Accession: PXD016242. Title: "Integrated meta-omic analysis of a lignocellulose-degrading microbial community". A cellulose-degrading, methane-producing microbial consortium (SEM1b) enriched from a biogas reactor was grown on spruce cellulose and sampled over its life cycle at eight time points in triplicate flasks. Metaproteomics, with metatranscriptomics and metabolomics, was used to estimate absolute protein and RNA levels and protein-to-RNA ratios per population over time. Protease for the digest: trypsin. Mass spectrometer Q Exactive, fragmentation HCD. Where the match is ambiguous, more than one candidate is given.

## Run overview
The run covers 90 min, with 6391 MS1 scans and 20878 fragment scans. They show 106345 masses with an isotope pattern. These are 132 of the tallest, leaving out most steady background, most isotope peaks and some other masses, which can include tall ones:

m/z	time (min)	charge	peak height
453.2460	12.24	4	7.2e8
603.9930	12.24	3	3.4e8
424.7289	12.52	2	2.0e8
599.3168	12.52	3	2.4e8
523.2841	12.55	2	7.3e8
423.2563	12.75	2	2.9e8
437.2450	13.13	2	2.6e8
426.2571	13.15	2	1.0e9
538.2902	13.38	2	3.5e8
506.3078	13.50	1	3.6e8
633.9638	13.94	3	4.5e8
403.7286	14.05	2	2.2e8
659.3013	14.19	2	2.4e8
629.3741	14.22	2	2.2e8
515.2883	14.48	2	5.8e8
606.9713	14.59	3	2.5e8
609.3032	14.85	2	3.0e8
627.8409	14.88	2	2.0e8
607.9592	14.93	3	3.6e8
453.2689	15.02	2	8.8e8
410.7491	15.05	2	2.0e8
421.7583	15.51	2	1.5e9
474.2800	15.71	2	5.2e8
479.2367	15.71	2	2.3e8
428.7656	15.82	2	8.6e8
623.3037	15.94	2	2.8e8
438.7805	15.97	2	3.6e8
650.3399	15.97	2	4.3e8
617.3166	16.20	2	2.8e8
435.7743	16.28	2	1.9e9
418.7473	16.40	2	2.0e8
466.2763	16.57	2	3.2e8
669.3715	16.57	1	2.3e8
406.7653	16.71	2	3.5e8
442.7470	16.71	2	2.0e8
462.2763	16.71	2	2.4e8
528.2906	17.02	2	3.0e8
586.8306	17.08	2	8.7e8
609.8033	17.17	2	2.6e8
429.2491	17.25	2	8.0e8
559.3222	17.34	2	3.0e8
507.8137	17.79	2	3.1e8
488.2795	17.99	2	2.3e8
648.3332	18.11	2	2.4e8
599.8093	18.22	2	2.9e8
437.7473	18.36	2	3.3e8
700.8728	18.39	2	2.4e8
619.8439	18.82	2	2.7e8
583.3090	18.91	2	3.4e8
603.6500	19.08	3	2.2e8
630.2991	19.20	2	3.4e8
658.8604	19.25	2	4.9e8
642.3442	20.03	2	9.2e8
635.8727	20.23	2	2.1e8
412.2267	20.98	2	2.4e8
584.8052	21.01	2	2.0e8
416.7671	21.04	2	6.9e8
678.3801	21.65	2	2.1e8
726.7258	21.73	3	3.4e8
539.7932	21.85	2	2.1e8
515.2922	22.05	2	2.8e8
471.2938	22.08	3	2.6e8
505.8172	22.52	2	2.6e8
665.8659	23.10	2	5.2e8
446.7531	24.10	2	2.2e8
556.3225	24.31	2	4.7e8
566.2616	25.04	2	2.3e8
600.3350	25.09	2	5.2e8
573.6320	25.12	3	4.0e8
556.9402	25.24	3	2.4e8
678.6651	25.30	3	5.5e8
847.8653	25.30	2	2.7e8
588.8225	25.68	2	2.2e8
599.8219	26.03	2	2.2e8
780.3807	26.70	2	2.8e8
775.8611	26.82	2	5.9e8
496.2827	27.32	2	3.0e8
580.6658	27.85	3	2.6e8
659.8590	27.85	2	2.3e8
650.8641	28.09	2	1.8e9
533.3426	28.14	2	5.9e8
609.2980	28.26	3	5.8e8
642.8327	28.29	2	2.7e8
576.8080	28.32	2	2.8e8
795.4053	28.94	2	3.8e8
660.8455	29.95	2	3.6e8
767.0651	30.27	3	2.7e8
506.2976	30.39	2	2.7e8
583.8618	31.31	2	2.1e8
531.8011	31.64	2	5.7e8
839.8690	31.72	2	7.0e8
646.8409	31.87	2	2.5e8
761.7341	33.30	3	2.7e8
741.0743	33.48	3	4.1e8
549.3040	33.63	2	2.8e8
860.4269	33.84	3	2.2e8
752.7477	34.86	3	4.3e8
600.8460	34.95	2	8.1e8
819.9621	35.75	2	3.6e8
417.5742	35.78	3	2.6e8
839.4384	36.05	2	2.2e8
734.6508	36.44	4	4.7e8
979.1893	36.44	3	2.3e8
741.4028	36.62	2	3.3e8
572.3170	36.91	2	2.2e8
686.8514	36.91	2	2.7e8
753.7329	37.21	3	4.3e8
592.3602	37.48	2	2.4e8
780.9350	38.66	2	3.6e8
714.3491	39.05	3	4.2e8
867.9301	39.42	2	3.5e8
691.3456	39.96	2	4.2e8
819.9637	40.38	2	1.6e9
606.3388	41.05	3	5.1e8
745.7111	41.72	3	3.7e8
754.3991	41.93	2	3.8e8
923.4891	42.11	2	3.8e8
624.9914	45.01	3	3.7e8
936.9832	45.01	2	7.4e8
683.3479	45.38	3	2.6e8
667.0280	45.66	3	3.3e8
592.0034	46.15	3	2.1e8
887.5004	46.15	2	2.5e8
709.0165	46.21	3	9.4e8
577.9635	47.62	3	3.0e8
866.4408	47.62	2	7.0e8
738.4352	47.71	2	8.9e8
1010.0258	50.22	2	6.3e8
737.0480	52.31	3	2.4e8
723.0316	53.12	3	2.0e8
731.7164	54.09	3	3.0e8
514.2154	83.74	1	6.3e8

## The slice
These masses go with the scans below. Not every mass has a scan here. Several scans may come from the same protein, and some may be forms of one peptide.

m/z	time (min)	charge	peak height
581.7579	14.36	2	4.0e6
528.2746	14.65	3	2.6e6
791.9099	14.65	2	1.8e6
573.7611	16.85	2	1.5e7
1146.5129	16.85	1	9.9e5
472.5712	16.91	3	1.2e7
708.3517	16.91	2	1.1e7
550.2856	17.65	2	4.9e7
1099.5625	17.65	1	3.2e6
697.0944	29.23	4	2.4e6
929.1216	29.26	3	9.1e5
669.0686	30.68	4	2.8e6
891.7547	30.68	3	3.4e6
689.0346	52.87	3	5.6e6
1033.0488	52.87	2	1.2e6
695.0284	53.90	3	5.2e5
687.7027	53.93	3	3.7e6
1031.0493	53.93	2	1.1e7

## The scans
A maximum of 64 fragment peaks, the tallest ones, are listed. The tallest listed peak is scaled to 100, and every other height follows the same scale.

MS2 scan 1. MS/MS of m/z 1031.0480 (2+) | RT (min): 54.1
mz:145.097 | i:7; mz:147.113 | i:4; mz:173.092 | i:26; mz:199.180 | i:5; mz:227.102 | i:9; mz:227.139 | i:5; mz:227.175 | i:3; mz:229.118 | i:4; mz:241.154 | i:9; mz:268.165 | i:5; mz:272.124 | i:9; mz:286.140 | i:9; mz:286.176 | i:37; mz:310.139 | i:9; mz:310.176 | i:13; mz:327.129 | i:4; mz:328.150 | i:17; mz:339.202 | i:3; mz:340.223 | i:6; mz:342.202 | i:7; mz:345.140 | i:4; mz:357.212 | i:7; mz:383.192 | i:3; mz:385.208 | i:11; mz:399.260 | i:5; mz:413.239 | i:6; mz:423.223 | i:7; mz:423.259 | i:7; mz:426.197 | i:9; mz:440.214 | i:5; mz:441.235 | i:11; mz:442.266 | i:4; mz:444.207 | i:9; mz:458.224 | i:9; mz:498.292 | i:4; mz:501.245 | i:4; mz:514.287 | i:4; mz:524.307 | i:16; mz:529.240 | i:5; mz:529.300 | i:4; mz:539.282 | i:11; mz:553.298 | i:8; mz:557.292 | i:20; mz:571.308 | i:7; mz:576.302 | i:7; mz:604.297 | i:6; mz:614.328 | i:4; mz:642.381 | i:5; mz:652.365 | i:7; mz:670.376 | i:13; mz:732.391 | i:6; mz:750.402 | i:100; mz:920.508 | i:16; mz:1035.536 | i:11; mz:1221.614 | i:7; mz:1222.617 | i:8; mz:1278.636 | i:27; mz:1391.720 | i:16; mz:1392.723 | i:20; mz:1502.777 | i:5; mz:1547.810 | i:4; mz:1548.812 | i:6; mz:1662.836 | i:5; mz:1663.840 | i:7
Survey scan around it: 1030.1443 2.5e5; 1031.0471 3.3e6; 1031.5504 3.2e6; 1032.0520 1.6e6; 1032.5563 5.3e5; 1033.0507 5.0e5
Candidate: TAIIDGVIGWDGIPETLYK
P(correct): 0.99
Protein: Beta-lactamase domain protein (Cthe_1485, A3DFI5, Acetivibrio thermocellus)
Peak labels: 147.11 [y1], 310.18 [y2], 423.26 [y3], 524.31 [y4], 750.40 [y6], 920.51 [y8], 1035.54 [y9], 1221.61 [y10], 1278.64 [y11], 1391.72 [y12], 1547.81 [y14], 1662.84 [y15], 173.09 [b2], 286.18 [b3], 399.26 [b4], 514.29 [b5], 571.31 [b6], 670.38 [b7], 732.39 [y6-H2O], 268.17 [b3-H2O], 553.30 [b6-H2O], 652.37 [b7-H2O], 145.10 [a2], 642.38 [a7], 199.18 [II-CO internal], 227.10 [PE internal], 227.18 [II internal], 229.12 [ID internal], 272.12 [DGV internal], 286.14 [IDG internal], 310.14 [PET-H2O internal], 328.15 [PET internal], 342.20 [IID internal], 383.19 [DGIP internal], 385.21 [IDGV internal], 413.24 [AIID internal], 441.24 [IPET internal], 604.30 [PETLY internal], 1222.62 [y10 M+1], 1392.72 [y12 M+1], 1548.81 [y14 M+1], 1663.84 [y15 M+1]

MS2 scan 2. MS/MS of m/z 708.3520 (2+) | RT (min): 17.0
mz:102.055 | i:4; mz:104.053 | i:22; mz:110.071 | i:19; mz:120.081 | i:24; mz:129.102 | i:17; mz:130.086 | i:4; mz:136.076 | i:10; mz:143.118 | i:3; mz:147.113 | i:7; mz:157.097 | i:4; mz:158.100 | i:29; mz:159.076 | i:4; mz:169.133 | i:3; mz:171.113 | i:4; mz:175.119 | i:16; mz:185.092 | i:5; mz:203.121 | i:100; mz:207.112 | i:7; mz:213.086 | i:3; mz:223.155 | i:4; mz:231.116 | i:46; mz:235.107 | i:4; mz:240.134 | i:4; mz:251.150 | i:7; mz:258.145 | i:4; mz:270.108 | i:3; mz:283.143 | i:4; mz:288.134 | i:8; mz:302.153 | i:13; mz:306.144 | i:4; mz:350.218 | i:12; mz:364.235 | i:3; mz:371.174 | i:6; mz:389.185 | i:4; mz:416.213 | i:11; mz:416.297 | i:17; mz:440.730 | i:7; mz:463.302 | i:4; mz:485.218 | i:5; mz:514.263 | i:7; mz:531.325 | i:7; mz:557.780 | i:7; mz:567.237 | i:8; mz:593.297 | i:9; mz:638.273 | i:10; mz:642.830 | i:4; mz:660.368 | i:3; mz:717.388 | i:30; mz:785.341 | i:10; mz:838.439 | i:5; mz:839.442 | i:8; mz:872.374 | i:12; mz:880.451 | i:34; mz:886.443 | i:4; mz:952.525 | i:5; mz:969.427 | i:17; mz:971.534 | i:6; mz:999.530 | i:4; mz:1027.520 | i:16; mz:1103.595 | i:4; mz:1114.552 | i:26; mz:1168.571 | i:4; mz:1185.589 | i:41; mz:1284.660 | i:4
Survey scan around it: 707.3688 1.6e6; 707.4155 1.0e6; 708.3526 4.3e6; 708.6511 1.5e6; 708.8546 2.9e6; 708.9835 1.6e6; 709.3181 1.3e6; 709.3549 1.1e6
Candidate: MVASFYGEDKIR
P(correct): 0.99
Protein: Beta-lactamase domain protein (Cthe_1485, A3DFI5, Acetivibrio thermocellus)
Peak labels: 175.12 [y1], 416.30 [y3], 531.33 [y4], 660.37 [y5], 717.39 [y6], 880.45 [y7], 440.73 [y7++], 1027.52 [y8], 514.26 [y8++], 1114.55 [y9], 557.78 [y9++], 1185.59 [y10], 593.30 [y10++], 1284.66 [y11], 642.83 [y11++], 231.12 [b2], 302.15 [b3], 389.19 [b4], 1168.57 [y10-NH3], 371.17 [b4-H2O], 203.12 [a2], 143.12 [VA-CO internal], 159.08 [AS internal], 171.11 [VA internal], 207.11 [SF-CO internal], 235.11 [SF internal], 240.13 [VAS-H2O internal], 258.15 [VAS internal], 288.13 [ASF-H2O internal], 306.14 [ASF internal], 102.06 [Imm-E], 104.05 [Imm-M], 120.08 [Imm-F], 136.08 [Imm-Y]

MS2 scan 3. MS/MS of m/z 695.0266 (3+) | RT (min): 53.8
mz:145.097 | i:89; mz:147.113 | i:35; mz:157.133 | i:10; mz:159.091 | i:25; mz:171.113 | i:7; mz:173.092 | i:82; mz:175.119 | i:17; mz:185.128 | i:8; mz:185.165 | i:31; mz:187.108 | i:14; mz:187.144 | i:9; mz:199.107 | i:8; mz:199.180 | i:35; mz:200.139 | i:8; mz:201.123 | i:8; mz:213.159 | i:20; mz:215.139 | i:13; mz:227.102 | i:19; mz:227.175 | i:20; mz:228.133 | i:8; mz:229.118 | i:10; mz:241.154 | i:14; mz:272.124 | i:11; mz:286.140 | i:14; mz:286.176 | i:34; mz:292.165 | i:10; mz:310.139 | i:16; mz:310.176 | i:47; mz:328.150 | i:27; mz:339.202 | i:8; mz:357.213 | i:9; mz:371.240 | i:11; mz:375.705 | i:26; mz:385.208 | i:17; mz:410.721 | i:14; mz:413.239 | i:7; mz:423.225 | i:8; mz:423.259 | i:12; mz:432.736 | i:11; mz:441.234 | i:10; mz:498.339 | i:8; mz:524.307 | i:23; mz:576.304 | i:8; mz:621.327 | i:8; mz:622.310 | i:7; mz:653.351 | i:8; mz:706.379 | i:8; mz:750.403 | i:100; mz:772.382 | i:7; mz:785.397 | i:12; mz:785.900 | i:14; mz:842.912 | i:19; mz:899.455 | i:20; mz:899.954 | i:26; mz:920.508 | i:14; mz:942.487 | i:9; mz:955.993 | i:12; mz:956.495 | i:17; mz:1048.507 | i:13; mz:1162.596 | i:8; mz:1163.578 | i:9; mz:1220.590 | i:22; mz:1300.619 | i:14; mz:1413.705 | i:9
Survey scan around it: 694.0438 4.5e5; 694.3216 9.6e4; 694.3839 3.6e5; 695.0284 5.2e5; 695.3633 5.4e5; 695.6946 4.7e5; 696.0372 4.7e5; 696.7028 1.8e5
Compared with scan 1, this peptide measures about 21.98 Da heavier. Shared peaks include scan 1's b2, b3, y1, y2, y3, y4, y6 and y8. Moved by the same mass: that scan's y11 to 1300.62, y12 to 1413.71.
Candidate: TAIIDGVIGWDGIPETLYK + a sodium ion in place of a proton (+21.982 Da) (site open)
P(correct): 0.90
Protein: Beta-lactamase domain protein (Cthe_1485, A3DFI5, Acetivibrio thermocellus)
Peak labels: 147.11 [y1], 310.18 [y2], 423.26 [y3], 524.31 [y4], 653.35 [y5], 750.40 [y6], 375.71 [y6++], 920.51 [y8], 1300.62 [y11], 1413.71 [y12], 785.40 [y14++], 842.91 [y15++], 899.46 [y16++], 955.99 [y17++], 173.09 [b2], 286.18 [b3], 1163.58 [b11], 1220.59 [b12], 292.17 [y2-H2O], 145.10 [a2], 157.13 [AI-CO internal], 171.11 [IG internal], 185.13 [AI internal], 185.17 [VI-CO internal], 187.14 [TL-CO internal], 199.11 [PE-CO internal], 199.18 [II-CO internal], 201.12 [ID-CO internal], 213.16 [VI internal], 215.14 [TL internal], 227.10 [PE internal], 227.18 [II internal], 229.12 [ID internal], 272.12 [DGV internal], 286.14 [IDG internal], 310.14 [PET-H2O internal], 328.15 [PET internal], 385.21 [IDGV internal], 413.24 [AIID internal], 441.23 [IPET internal], 159.09 [Imm-W], 785.90 [y14++ M+1], 899.95 [y16++ M+1], 956.50 [y17++ M+1]

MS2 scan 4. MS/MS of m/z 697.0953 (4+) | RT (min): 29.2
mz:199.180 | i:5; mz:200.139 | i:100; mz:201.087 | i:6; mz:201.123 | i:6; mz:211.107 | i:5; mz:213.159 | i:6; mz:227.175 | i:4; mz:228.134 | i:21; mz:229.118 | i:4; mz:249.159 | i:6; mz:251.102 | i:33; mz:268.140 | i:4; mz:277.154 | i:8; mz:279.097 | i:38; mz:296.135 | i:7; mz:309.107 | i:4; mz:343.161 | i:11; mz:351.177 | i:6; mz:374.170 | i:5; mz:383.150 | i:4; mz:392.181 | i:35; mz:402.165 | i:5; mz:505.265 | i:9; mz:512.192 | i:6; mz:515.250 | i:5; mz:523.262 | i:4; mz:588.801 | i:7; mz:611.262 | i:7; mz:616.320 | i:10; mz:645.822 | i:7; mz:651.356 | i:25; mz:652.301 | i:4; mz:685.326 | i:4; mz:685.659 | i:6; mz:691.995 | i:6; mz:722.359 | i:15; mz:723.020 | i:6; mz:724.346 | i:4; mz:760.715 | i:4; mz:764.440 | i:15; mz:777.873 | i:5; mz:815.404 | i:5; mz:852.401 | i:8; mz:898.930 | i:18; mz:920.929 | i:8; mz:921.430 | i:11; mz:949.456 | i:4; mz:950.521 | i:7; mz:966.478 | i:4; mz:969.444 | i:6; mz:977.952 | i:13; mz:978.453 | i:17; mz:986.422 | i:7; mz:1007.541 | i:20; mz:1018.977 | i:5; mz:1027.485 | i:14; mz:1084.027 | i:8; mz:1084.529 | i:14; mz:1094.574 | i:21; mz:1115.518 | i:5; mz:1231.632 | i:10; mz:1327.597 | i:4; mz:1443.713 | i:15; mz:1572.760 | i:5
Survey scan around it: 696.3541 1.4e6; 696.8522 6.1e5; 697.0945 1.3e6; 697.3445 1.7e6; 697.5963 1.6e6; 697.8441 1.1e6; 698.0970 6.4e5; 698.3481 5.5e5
Candidate: NIDYLIVNHMEPDHSGWISNFRK
P(correct): 0.99
Protein: Beta-lactamase domain protein (Cthe_1485, A3DFI5, Acetivibrio thermocellus)
Peak labels: 651.36 [y5], 764.44 [y6], 950.52 [y7], 1007.54 [y8], 1094.57 [y9], 1231.63 [y10], 616.32 [y10++], 1443.71 [y12], 722.36 [y12++], 1572.76 [y13], 852.40 [y14++], 920.93 [y15++], 977.95 [y16++], 652.30 [y16+++], 1027.49 [y17++], 685.33 [y17+++], 1084.03 [y18++], 723.02 [y18+++], 760.72 [y19+++], 228.13 [b2], 343.16 [b3], 969.44 [y16-NH3++], 1018.98 [y17-NH3++], 211.11 [b2-NH3], 200.14 [a2], 199.18 [LI-CO internal], 201.12 [IS internal], 213.16 [IV internal], 227.18 [LI internal], 229.12 [ID internal], 249.16 [YL-CO internal], 251.10 [DY-CO internal], 277.15 [YL internal], 279.10 [DY internal], 351.18 [VNH internal], 383.15 [NHM internal], 392.18 [IDY internal], 505.27 [IDYL internal], 512.19 [NHME internal], 685.66 [y17+++ M+1], 921.43 [y15++ M+1], 978.45 [y16++ M+1], 1084.53 [y18++ M+1]

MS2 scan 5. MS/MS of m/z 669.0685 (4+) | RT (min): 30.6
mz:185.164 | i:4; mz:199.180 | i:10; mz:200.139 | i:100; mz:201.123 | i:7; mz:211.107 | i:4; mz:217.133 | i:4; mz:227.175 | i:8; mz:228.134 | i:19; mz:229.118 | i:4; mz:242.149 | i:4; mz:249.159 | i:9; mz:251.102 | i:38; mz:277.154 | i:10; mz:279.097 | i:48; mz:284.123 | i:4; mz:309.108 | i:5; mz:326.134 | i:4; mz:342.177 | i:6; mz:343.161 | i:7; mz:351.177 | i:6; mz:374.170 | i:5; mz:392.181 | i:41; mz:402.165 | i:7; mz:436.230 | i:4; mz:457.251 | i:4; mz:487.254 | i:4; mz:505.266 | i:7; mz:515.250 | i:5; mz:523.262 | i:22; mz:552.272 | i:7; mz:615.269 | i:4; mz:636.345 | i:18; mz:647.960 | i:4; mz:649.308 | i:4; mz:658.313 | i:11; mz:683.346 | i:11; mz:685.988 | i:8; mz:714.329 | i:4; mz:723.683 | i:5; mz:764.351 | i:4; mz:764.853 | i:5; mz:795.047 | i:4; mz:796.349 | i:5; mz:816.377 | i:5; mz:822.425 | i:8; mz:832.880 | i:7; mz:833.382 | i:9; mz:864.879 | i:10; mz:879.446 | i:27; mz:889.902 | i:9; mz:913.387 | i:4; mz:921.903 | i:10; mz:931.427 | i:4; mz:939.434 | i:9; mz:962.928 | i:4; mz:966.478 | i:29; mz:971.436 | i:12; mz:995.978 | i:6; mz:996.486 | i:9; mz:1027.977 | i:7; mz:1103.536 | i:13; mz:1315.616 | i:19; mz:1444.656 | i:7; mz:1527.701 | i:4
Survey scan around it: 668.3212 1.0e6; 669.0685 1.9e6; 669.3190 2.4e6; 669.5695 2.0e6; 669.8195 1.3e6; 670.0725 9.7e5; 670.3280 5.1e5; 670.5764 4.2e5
Relative to scan 4, the neutral mass is about 112.11 Da lighter. Shared peaks include scan 4's b2 and b3. Moved by the same mass, divided by the ion's charge: that scan's y14++ to 796.35 (y13++ here), y15++ to 864.88 (y14++ here), y16++ to 921.90 (y15++ here), y17++ to 971.44 (y16++ here), y17+++ to 647.96 (y16+++ here).
Candidate: NIDYLIVNHM[+15.9949]EPDHSGWISNFR
P(correct): 0.99
Protein: Beta-lactamase domain protein (Cthe_1485, A3DFI5, Acetivibrio thermocellus)
Peak labels: 436.23 [y3], 523.26 [y4], 636.35 [y5], 822.43 [y6], 879.45 [y7], 966.48 [y8], 1103.54 [y9], 552.27 [y9++], 1315.62 [y11], 658.31 [y11++], 1444.66 [y12], 796.35 [y13++], 864.88 [y14++], 921.90 [y15++], 971.44 [y16++], 647.96 [y16+++], 1027.98 [y17++], 228.13 [b2], 343.16 [b3], 649.31 [y11-H2O++], 1527.70 [y13-CH4SO], 764.35 [y13-CH4SO++], 832.88 [y14-CH4SO++], 889.90 [y15-CH4SO++], 913.39 [y15-NH3++], 939.43 [y16-CH4SO++], 962.93 [y16-NH3++], 995.98 [y17-CH4SO++], 211.11 [b2-NH3], 326.13 [b3-NH3], 200.14 [a2], 199.18 [LI-CO internal], 201.12 [IS internal], 227.18 [LI internal], 229.12 [ID internal], 249.16 [YL-CO internal], 251.10 [DY-CO internal], 277.15 [YL internal], 279.10 [DY internal], 351.18 [VNH internal], 392.18 [IDY internal], 505.27 [IDYL internal], 764.85 [y13-CH4SO++ M+1], 833.38 [y14-CH4SO++ M+1], 996.49 [y17-CH4SO++ M+1]

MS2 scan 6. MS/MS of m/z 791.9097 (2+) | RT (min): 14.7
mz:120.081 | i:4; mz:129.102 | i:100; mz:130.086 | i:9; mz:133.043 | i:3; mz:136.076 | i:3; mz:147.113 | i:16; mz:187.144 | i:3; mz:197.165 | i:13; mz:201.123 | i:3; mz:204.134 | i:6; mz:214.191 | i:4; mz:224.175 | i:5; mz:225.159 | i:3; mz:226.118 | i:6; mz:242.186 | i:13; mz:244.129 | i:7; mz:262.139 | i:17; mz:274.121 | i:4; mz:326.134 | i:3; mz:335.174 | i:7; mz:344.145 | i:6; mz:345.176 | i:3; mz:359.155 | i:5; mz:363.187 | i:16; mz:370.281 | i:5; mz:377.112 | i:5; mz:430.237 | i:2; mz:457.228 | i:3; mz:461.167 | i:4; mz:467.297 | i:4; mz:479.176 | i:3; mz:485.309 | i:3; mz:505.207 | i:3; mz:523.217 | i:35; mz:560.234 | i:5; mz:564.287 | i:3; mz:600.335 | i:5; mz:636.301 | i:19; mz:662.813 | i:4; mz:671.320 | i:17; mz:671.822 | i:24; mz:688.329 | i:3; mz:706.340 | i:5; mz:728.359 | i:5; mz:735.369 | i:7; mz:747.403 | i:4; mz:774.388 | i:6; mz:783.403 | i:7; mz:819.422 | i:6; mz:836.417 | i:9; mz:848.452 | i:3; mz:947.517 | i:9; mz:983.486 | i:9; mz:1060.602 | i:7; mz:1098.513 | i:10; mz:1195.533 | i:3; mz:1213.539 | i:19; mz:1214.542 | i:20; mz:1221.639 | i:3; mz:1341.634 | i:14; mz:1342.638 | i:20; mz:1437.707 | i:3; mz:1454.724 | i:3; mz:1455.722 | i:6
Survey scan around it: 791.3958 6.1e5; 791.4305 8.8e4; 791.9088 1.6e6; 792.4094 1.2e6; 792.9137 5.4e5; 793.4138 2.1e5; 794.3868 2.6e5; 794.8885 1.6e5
Candidate: KIKDDFTVIC[+57.0215]TDK
P(correct): 0.99
Protein: Beta-lactamase domain protein (Cthe_1485, A3DFI5, Acetivibrio thermocellus)
Peak labels: 147.11 [y1], 262.14 [y2], 363.19 [y3], 523.22 [y4], 636.30 [y5], 735.37 [y6], 836.42 [y7], 983.49 [y8], 1098.51 [y9], 1213.54 [y10], 1341.63 [y11], 671.32 [y11++], 1454.72 [y12], 242.19 [b2], 370.28 [b3], 485.31 [b4], 600.34 [b5], 747.40 [b6], 848.45 [b7], 947.52 [b8], 1060.60 [b9], 129.10 [y1-H2O], 130.09 [y1-NH3], 244.13 [y2-H2O], 345.18 [y3-H2O], 505.21 [y4-H2O], 1195.53 [y10-H2O], 662.81 [y11-NH3++], 224.18 [b2-H2O], 225.16 [b2-NH3], 467.30 [b4-H2O], 214.19 [a2], 783.40 [prec-NH3++], 201.12 [TV internal], 274.12 [IC[+57.0215] internal], 359.16 [KDD internal], 377.11 [C[+57.0215]TD internal], 479.18 [DDFT internal], 120.08 [Imm-F], 133.04 [Imm-C(cam)], 671.82 [y11++ M+1], 1214.54 [y10 M+1], 1342.64 [y11 M+1]

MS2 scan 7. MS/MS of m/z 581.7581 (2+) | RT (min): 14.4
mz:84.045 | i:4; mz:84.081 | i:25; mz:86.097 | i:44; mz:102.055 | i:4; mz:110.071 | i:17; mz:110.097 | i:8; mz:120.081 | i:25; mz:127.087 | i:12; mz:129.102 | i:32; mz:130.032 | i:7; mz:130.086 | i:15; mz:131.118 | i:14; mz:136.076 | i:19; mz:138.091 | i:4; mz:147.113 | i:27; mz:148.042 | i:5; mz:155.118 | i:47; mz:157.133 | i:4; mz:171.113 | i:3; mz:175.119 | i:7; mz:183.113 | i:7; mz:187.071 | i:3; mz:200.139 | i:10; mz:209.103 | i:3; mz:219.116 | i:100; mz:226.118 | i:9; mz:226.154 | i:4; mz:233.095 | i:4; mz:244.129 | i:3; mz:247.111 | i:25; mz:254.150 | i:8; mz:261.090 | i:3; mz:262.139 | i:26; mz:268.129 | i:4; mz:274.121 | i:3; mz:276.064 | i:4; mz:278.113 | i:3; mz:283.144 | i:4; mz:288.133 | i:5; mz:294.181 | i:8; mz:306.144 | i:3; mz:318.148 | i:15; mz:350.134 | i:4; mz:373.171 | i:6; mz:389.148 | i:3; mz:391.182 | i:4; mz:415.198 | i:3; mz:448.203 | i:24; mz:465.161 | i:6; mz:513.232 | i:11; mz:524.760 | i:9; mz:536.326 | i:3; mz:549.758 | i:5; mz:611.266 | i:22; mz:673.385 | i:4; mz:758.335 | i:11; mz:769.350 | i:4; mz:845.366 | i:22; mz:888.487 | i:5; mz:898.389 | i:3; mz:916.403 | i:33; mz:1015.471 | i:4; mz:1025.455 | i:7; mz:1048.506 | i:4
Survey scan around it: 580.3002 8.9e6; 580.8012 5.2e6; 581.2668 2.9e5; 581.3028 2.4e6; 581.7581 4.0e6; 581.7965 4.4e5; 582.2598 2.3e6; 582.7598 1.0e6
Candidate: M[+15.9949]VASFYGEDK
P(correct): 0.99
Protein: Beta-lactamase domain protein (Cthe_1485, A3DFI5, Acetivibrio thermocellus)
Peak labels: 147.11 [y1], 262.14 [y2], 391.18 [y3], 448.20 [y4], 611.27 [y5], 758.34 [y6], 845.37 [y7], 916.40 [y8], 1015.47 [y9], 247.11 [b2], 318.15 [b3], 129.10 [y1-H2O], 130.09 [y1-NH3], 244.13 [y2-H2O], 373.17 [y3-H2O], 898.39 [y8-H2O], 183.11 [b2-CH4SO], 254.15 [b3-CH4SO], 219.12 [a2], 549.76 [prec-CH4SO++], 171.11 [VA internal], 187.07 [GE internal], 288.13 [ASF-H2O internal], 306.14 [ASF internal], 350.13 [YGE internal], 465.16 [YGED internal], 84.05 [Imm-E-H2O], 84.08 [Imm-K-NH3], 102.06 [Imm-E], 120.08 [Imm-F], 136.08 [Imm-Y]

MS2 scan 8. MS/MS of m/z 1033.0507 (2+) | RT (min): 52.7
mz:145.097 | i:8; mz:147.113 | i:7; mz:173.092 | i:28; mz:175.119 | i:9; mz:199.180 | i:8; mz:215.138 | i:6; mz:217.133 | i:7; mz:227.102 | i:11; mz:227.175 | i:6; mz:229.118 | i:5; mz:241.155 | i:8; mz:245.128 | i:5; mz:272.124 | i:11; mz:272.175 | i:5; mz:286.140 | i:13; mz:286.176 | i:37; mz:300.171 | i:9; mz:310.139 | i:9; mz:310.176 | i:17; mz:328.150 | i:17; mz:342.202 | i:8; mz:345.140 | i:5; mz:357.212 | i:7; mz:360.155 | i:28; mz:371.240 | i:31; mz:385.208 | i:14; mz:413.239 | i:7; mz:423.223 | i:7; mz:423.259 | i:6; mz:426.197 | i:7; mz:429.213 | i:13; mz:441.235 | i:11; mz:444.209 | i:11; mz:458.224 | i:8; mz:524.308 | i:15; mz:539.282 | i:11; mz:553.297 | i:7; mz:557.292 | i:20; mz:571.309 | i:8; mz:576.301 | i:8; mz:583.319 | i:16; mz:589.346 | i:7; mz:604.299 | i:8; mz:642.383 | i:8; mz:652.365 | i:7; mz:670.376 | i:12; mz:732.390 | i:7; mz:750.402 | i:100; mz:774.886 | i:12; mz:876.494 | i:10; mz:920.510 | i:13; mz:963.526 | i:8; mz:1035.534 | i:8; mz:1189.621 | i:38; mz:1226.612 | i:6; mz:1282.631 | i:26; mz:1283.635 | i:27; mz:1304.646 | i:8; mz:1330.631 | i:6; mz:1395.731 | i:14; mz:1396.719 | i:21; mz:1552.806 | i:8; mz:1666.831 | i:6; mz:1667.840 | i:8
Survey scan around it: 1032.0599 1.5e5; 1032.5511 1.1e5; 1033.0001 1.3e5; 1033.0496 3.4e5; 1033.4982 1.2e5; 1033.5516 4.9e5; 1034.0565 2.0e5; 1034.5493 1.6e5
Compared with scan 1, this peptide measures about 4.01 Da heavier. Shared peaks include that scan's b7, y1, y2, y3, y4, y6, y8 and y9. Moved by the same mass: that scan's y11 to 1282.63, y15 to 1666.83.
Candidate: TAIIDGVIGW[+3.9949]DGIPETLYK
P(correct): 0.90
Protein: Beta-lactamase domain protein (Cthe_1485, A3DFI5, Acetivibrio thermocellus)
Peak labels: 147.11 [y1], 310.18 [y2], 423.26 [y3], 524.31 [y4], 750.40 [y6], 920.51 [y8], 1035.53 [y9], 1282.63 [y11], 1666.83 [y15], 173.09 [b2], 286.18 [b3], 571.31 [b6], 670.38 [b7], 732.39 [y6-H2O], 604.30 [y10-H2O++], 553.30 [b6-H2O], 652.37 [b7-H2O], 145.10 [a2], 642.38 [a7], 272.12 [DGV internal], 286.14 [IDG internal], 310.14 [PET-H2O internal], 328.15 [PET internal], 342.20 [IID internal], 385.21 [IDGV internal], 413.24 [AIID internal], 441.24 [IPET internal], 1283.64 [y11 M+1], 1667.84 [y15 M+1]

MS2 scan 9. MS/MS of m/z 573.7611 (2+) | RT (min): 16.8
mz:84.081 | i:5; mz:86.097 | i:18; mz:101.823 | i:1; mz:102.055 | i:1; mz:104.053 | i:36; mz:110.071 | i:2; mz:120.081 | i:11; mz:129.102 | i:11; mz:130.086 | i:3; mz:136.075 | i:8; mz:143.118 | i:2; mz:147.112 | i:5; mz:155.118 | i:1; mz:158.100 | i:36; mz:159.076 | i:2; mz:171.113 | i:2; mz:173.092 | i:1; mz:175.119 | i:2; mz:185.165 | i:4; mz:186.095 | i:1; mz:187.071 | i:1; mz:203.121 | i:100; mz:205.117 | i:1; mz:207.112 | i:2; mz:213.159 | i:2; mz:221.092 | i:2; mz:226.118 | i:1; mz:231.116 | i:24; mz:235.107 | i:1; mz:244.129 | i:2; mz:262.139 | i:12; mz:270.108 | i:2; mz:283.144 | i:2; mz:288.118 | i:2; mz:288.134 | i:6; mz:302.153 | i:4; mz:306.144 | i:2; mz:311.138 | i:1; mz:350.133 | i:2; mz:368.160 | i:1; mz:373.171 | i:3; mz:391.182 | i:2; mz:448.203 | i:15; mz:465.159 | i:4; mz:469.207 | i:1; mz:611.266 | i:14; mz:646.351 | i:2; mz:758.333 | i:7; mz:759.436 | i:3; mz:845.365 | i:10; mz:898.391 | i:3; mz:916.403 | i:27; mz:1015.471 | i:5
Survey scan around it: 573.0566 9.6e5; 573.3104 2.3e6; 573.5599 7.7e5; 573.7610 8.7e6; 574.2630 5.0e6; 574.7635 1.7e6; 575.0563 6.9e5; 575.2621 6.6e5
Relative to scan 7, the neutral mass is about 15.99 Da lighter. The peaks in common include scan 7's y2, y3, y4, y5, y6, y7, y8 and y9. Moved by the same mass: that scan's b2 to 231.12, b3 to 302.15.
Candidate: MVASFYGEDK
P(correct): 0.99
Protein: Beta-lactamase domain protein (Cthe_1485, A3DFI5, Acetivibrio thermocellus)
Peak labels: 147.11 [y1], 262.14 [y2], 391.18 [y3], 448.20 [y4], 611.27 [y5], 758.33 [y6], 845.37 [y7], 916.40 [y8], 1015.47 [y9], 231.12 [b2], 302.15 [b3], 129.10 [y1-H2O], 130.09 [y1-NH3], 244.13 [y2-H2O], 373.17 [y3-H2O], 898.39 [y8-H2O], 203.12 [a2], 143.12 [VA-CO internal], 159.08 [AS internal], 171.11 [VA internal], 187.07 [GE internal], 207.11 [SF-CO internal], 221.09 [YG internal], 235.11 [SF internal], 283.14 [FY-CO internal], 288.13 [ASF-H2O internal], 306.14 [ASF internal], 311.14 [FY internal], 350.13 [YGE internal], 368.16 [FYG internal], 465.16 [YGED internal], 469.21 [ASFY internal], 84.08 [Imm-K-NH3], 102.06 [Imm-E], 104.05 [Imm-M], 120.08 [Imm-F], 136.08 [Imm-Y]

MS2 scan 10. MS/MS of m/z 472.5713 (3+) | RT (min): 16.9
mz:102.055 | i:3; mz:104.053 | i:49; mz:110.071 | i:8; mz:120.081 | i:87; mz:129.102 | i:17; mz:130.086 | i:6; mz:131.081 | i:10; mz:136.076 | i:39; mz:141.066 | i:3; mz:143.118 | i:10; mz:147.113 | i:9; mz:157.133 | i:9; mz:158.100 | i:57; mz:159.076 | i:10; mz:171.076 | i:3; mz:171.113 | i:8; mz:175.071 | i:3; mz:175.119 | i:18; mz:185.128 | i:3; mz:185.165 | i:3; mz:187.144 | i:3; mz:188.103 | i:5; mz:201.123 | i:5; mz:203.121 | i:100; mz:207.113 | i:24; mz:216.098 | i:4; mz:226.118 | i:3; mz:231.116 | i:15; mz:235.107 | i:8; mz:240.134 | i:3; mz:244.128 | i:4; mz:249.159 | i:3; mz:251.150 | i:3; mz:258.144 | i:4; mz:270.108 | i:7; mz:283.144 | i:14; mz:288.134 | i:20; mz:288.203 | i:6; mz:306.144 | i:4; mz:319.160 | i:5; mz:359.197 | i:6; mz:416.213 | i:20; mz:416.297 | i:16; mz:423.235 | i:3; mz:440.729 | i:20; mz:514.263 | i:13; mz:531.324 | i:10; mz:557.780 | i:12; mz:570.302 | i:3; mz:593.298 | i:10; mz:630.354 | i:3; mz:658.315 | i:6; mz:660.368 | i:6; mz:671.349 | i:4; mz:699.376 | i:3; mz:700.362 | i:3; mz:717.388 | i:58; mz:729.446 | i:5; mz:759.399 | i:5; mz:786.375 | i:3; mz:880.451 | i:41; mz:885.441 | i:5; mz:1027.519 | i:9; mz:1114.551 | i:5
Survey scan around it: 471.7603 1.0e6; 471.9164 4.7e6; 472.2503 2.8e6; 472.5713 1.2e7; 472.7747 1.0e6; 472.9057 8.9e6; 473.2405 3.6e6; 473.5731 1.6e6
Same neutral mass as scan 2, in a different charge state and at about the same time. The peaks in common include that scan's y6, y7, y7++, y8, y8++, y9, y9++ and y10++.
Candidate: MVASFYGEDKIR
P(correct): 0.99
Protein: Beta-lactamase domain protein (Cthe_1485, A3DFI5, Acetivibrio thermocellus)
Peak labels: 175.12 [y1], 288.20 [y2], 416.30 [y3], 531.32 [y4], 660.37 [y5], 717.39 [y6], 359.20 [y6++], 880.45 [y7], 440.73 [y7++], 1027.52 [y8], 514.26 [y8++], 1114.55 [y9], 557.78 [y9++], 593.30 [y10++], 231.12 [b2], 699.38 [y6-H2O], 700.36 [y6-NH3], 203.12 [a2], 131.08 [AS-CO internal], 141.07 [AS-H2O internal], 143.12 [VA-CO internal], 159.08 [AS internal], 171.11 [VA internal], 207.11 [SF-CO internal], 235.11 [SF internal], 240.13 [VAS-H2O internal], 244.13 [DK internal], 258.14 [VAS internal], 288.13 [ASF-H2O internal], 306.14 [ASF internal], 102.06 [Imm-E], 104.05 [Imm-M], 120.08 [Imm-F], 136.08 [Imm-Y]
Probably co-isolated: DSLRGEINIPGDK (3+, m/z 471.92): 147.11 [y1], 319.16 [y3], 416.21 [y4], 658.32 [b6], 885.44 [b8]

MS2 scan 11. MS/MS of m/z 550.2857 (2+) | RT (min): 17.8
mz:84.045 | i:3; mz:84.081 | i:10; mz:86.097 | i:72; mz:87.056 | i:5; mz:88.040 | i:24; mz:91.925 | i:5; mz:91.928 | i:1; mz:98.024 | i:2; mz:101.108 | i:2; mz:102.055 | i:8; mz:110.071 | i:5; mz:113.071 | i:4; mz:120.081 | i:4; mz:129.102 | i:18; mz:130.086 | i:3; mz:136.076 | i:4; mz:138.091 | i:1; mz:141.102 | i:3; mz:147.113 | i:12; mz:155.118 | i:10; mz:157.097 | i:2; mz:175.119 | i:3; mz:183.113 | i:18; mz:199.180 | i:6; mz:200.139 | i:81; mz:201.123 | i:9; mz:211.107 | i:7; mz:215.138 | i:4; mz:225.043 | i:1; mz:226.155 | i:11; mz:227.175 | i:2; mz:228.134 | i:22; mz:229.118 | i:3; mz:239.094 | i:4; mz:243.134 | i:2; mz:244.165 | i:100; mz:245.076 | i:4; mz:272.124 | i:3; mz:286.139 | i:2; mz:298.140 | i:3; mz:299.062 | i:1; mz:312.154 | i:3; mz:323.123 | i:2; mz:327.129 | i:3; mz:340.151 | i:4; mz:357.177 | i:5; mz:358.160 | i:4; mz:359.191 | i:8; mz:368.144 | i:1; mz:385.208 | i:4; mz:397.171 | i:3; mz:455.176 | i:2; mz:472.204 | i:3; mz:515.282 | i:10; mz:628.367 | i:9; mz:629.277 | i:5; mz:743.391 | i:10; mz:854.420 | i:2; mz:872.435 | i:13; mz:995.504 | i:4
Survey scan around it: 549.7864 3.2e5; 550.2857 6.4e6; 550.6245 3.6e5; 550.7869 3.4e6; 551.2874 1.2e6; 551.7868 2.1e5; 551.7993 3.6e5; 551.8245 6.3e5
Candidate: NLEDIGVDPK
P(correct): 0.99
Protein: Beta-lactamase domain protein (Cthe_1485, A3DFI5, Acetivibrio thermocellus)
Peak labels: 147.11 [y1], 244.17 [y2], 359.19 [y3], 515.28 [y5], 628.37 [y6], 743.39 [y7], 872.44 [y8], 228.13 [b2], 357.18 [b3], 472.20 [b4], 129.10 [y1-H2O], 130.09 [y1-NH3], 226.16 [y2-H2O], 854.42 [y8-H2O], 211.11 [b2-NH3], 340.15 [b3-NH3], 455.18 [b4-NH3], 87.06 [a1], 200.14 [a2], 157.10 [GV internal], 201.12 [DI-CO internal], 215.14 [LE-CO internal], 229.12 [DI internal], 243.13 [LE internal], 245.08 [ED internal], 272.12 [GVD internal], 286.14 [DIG internal], 312.15 [VDP internal], 358.16 [LED internal], 385.21 [DIGV internal], 84.05 [Imm-E-H2O], 84.08 [Imm-K-NH3], 86.10 [Imm-L/I], 88.04 [Imm-D], 101.11 [Imm-K], 102.06 [Imm-E]

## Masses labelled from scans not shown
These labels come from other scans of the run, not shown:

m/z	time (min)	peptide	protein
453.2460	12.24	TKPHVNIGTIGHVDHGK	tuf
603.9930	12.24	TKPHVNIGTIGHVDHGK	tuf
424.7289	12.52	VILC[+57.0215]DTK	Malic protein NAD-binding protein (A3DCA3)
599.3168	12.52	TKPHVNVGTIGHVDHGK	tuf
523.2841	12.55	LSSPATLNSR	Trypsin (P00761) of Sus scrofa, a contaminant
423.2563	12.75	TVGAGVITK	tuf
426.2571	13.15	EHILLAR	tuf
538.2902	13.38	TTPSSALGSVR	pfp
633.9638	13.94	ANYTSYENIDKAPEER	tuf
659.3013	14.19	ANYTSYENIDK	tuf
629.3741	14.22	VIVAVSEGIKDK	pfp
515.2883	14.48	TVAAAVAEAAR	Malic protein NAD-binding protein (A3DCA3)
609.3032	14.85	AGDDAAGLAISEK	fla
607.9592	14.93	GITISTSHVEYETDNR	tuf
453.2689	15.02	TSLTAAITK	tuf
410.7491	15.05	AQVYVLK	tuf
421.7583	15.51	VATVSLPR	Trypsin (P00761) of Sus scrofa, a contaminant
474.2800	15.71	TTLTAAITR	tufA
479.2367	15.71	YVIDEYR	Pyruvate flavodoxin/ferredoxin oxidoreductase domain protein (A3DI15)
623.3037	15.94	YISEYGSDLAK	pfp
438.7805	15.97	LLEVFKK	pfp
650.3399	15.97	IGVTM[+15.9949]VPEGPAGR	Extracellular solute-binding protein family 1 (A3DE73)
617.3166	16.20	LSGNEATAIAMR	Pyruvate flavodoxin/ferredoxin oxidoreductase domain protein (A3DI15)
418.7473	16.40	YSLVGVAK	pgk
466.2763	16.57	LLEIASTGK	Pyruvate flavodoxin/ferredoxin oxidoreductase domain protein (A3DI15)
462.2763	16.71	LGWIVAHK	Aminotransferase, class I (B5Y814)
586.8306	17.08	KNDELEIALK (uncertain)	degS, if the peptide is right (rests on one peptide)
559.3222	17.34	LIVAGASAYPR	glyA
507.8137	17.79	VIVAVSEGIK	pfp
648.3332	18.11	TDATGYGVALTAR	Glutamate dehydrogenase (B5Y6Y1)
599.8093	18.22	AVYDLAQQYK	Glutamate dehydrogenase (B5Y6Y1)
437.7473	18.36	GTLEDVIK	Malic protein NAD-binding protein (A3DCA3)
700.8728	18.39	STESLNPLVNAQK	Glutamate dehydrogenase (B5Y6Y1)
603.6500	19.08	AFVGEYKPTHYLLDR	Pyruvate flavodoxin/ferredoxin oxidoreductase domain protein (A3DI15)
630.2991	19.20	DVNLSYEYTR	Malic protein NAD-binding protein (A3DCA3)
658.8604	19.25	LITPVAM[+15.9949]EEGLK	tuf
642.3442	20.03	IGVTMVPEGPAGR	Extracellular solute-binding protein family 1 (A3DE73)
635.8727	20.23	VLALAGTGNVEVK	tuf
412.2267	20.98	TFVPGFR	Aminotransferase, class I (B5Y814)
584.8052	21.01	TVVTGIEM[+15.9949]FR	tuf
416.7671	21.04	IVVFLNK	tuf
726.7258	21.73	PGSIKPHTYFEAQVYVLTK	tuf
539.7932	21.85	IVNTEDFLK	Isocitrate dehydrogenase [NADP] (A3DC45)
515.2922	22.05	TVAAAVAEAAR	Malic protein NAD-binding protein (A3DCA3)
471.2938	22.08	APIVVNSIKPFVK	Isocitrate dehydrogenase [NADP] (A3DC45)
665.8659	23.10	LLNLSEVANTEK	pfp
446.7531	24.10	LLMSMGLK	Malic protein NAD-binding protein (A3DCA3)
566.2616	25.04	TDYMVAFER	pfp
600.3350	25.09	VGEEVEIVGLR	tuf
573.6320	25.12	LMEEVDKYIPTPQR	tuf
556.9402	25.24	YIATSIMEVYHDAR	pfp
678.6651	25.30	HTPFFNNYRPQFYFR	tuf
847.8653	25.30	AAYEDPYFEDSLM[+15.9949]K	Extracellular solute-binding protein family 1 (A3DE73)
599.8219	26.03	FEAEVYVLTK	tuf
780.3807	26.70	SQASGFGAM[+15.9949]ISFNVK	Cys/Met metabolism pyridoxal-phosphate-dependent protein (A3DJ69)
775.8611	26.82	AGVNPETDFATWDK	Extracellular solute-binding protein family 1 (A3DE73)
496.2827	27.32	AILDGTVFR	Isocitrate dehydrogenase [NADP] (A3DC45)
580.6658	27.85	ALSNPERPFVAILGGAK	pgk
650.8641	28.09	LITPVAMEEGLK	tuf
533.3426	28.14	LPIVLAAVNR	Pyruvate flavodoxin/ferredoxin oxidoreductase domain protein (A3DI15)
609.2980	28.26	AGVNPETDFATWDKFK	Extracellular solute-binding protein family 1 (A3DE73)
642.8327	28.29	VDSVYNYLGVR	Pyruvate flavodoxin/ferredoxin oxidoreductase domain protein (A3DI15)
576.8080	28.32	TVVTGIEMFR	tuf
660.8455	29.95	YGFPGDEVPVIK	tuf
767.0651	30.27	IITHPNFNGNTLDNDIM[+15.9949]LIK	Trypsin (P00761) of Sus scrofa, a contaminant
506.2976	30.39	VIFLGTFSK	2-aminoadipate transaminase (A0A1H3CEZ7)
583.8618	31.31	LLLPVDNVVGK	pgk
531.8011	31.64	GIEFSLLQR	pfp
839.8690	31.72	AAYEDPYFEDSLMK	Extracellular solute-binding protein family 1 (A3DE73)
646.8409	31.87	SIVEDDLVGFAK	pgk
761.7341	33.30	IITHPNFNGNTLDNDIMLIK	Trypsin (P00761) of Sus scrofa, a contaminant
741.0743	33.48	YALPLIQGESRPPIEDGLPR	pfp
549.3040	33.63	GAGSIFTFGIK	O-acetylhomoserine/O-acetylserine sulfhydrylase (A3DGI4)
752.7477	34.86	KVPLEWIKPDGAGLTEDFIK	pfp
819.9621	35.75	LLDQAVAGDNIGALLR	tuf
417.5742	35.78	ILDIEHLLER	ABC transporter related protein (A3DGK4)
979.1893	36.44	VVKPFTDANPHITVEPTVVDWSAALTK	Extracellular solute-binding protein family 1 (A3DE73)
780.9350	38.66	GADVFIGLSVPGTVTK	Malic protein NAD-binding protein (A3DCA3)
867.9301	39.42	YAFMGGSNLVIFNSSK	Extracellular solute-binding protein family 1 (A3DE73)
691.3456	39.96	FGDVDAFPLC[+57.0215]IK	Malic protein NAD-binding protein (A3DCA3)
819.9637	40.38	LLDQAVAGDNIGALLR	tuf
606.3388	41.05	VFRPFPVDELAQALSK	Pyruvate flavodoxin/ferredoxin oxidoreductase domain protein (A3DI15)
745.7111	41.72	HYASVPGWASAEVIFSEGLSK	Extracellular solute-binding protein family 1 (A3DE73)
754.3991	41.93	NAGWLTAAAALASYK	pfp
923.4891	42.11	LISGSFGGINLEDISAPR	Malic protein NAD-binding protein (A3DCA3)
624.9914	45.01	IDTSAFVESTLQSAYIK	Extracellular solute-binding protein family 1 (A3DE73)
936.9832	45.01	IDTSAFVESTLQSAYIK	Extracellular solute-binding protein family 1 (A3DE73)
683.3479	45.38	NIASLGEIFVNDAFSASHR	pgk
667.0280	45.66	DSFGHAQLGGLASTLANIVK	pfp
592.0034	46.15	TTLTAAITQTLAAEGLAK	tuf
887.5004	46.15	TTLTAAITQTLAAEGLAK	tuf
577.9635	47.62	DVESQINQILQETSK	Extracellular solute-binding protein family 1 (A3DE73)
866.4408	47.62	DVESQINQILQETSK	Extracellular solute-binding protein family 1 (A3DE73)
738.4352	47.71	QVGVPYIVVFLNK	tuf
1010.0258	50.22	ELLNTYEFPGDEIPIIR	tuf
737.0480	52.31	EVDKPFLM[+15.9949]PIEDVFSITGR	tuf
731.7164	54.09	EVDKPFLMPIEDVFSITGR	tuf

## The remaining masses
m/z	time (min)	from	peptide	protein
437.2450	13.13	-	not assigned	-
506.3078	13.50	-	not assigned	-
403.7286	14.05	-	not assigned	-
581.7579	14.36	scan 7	M[+15.9949]VASFYGEDK	Beta-lactamase domain protein (A3DFI5)
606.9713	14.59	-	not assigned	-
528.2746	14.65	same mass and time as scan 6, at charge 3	KIKDDFTVIC[+57.0215]TDK	Beta-lactamase domain protein (A3DFI5)
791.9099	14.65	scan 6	KIKDDFTVIC[+57.0215]TDK	Beta-lactamase domain protein (A3DFI5)
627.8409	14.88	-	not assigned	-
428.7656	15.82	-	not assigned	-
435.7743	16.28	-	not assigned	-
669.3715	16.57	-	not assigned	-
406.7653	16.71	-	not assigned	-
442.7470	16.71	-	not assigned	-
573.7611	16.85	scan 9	MVASFYGEDK	Beta-lactamase domain protein (A3DFI5)
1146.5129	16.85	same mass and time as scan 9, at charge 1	MVASFYGEDK	Beta-lactamase domain protein (A3DFI5)
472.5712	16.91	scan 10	MVASFYGEDKIR	Beta-lactamase domain protein (A3DFI5)
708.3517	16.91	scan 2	MVASFYGEDKIR	Beta-lactamase domain protein (A3DFI5)
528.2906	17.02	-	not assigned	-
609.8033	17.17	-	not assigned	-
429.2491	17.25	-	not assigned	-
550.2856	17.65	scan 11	NLEDIGVDPK	Beta-lactamase domain protein (A3DFI5)
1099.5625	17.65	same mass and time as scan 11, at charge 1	NLEDIGVDPK	Beta-lactamase domain protein (A3DFI5)
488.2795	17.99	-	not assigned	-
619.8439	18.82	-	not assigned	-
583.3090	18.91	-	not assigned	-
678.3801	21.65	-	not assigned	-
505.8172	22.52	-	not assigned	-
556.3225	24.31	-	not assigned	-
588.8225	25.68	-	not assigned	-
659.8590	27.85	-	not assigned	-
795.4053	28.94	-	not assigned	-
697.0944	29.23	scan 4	NIDYLIVNHMEPDHSGWISNFRK	Beta-lactamase domain protein (A3DFI5)
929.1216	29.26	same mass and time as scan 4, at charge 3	NIDYLIVNHMEPDHSGWISNFRK	Beta-lactamase domain protein (A3DFI5)
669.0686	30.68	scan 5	NIDYLIVNHM[+15.9949]EPDHSGWISNFR	Beta-lactamase domain protein (A3DFI5)
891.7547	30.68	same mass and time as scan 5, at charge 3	NIDYLIVNHM[+15.9949]EPDHSGWISNFR	Beta-lactamase domain protein (A3DFI5)
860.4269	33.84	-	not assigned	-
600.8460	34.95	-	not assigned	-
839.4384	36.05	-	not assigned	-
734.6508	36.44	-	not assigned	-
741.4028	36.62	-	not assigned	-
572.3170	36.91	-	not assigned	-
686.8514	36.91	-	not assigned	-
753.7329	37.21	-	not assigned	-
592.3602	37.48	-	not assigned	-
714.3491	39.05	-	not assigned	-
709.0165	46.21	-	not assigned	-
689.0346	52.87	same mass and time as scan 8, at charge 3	TAIIDGVIGW[+3.9949]DGIPETLYK	Beta-lactamase domain protein (A3DFI5)
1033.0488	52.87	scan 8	TAIIDGVIGW[+3.9949]DGIPETLYK	Beta-lactamase domain protein (A3DFI5)
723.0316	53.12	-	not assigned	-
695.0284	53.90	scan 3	TAIIDGVIGWDGIPETLYK + a sodium ion in place of a proton (+21.982 Da) (site open)	Beta-lactamase domain protein (A3DFI5)
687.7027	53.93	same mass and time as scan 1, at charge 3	TAIIDGVIGWDGIPETLYK	Beta-lactamase domain protein (A3DFI5)
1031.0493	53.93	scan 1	TAIIDGVIGWDGIPETLYK	Beta-lactamase domain protein (A3DFI5)
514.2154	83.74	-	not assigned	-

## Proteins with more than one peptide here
- Scans 1, 2, 3, 4, 5, 6, 7, 8, 9, 10 and 11: 7 peptides of Beta-lactamase domain protein (Cthe_1485, A3DFI5, Acetivibrio thermocellus). These scans cover residues 54-117 and 121-132 of its 417 residues.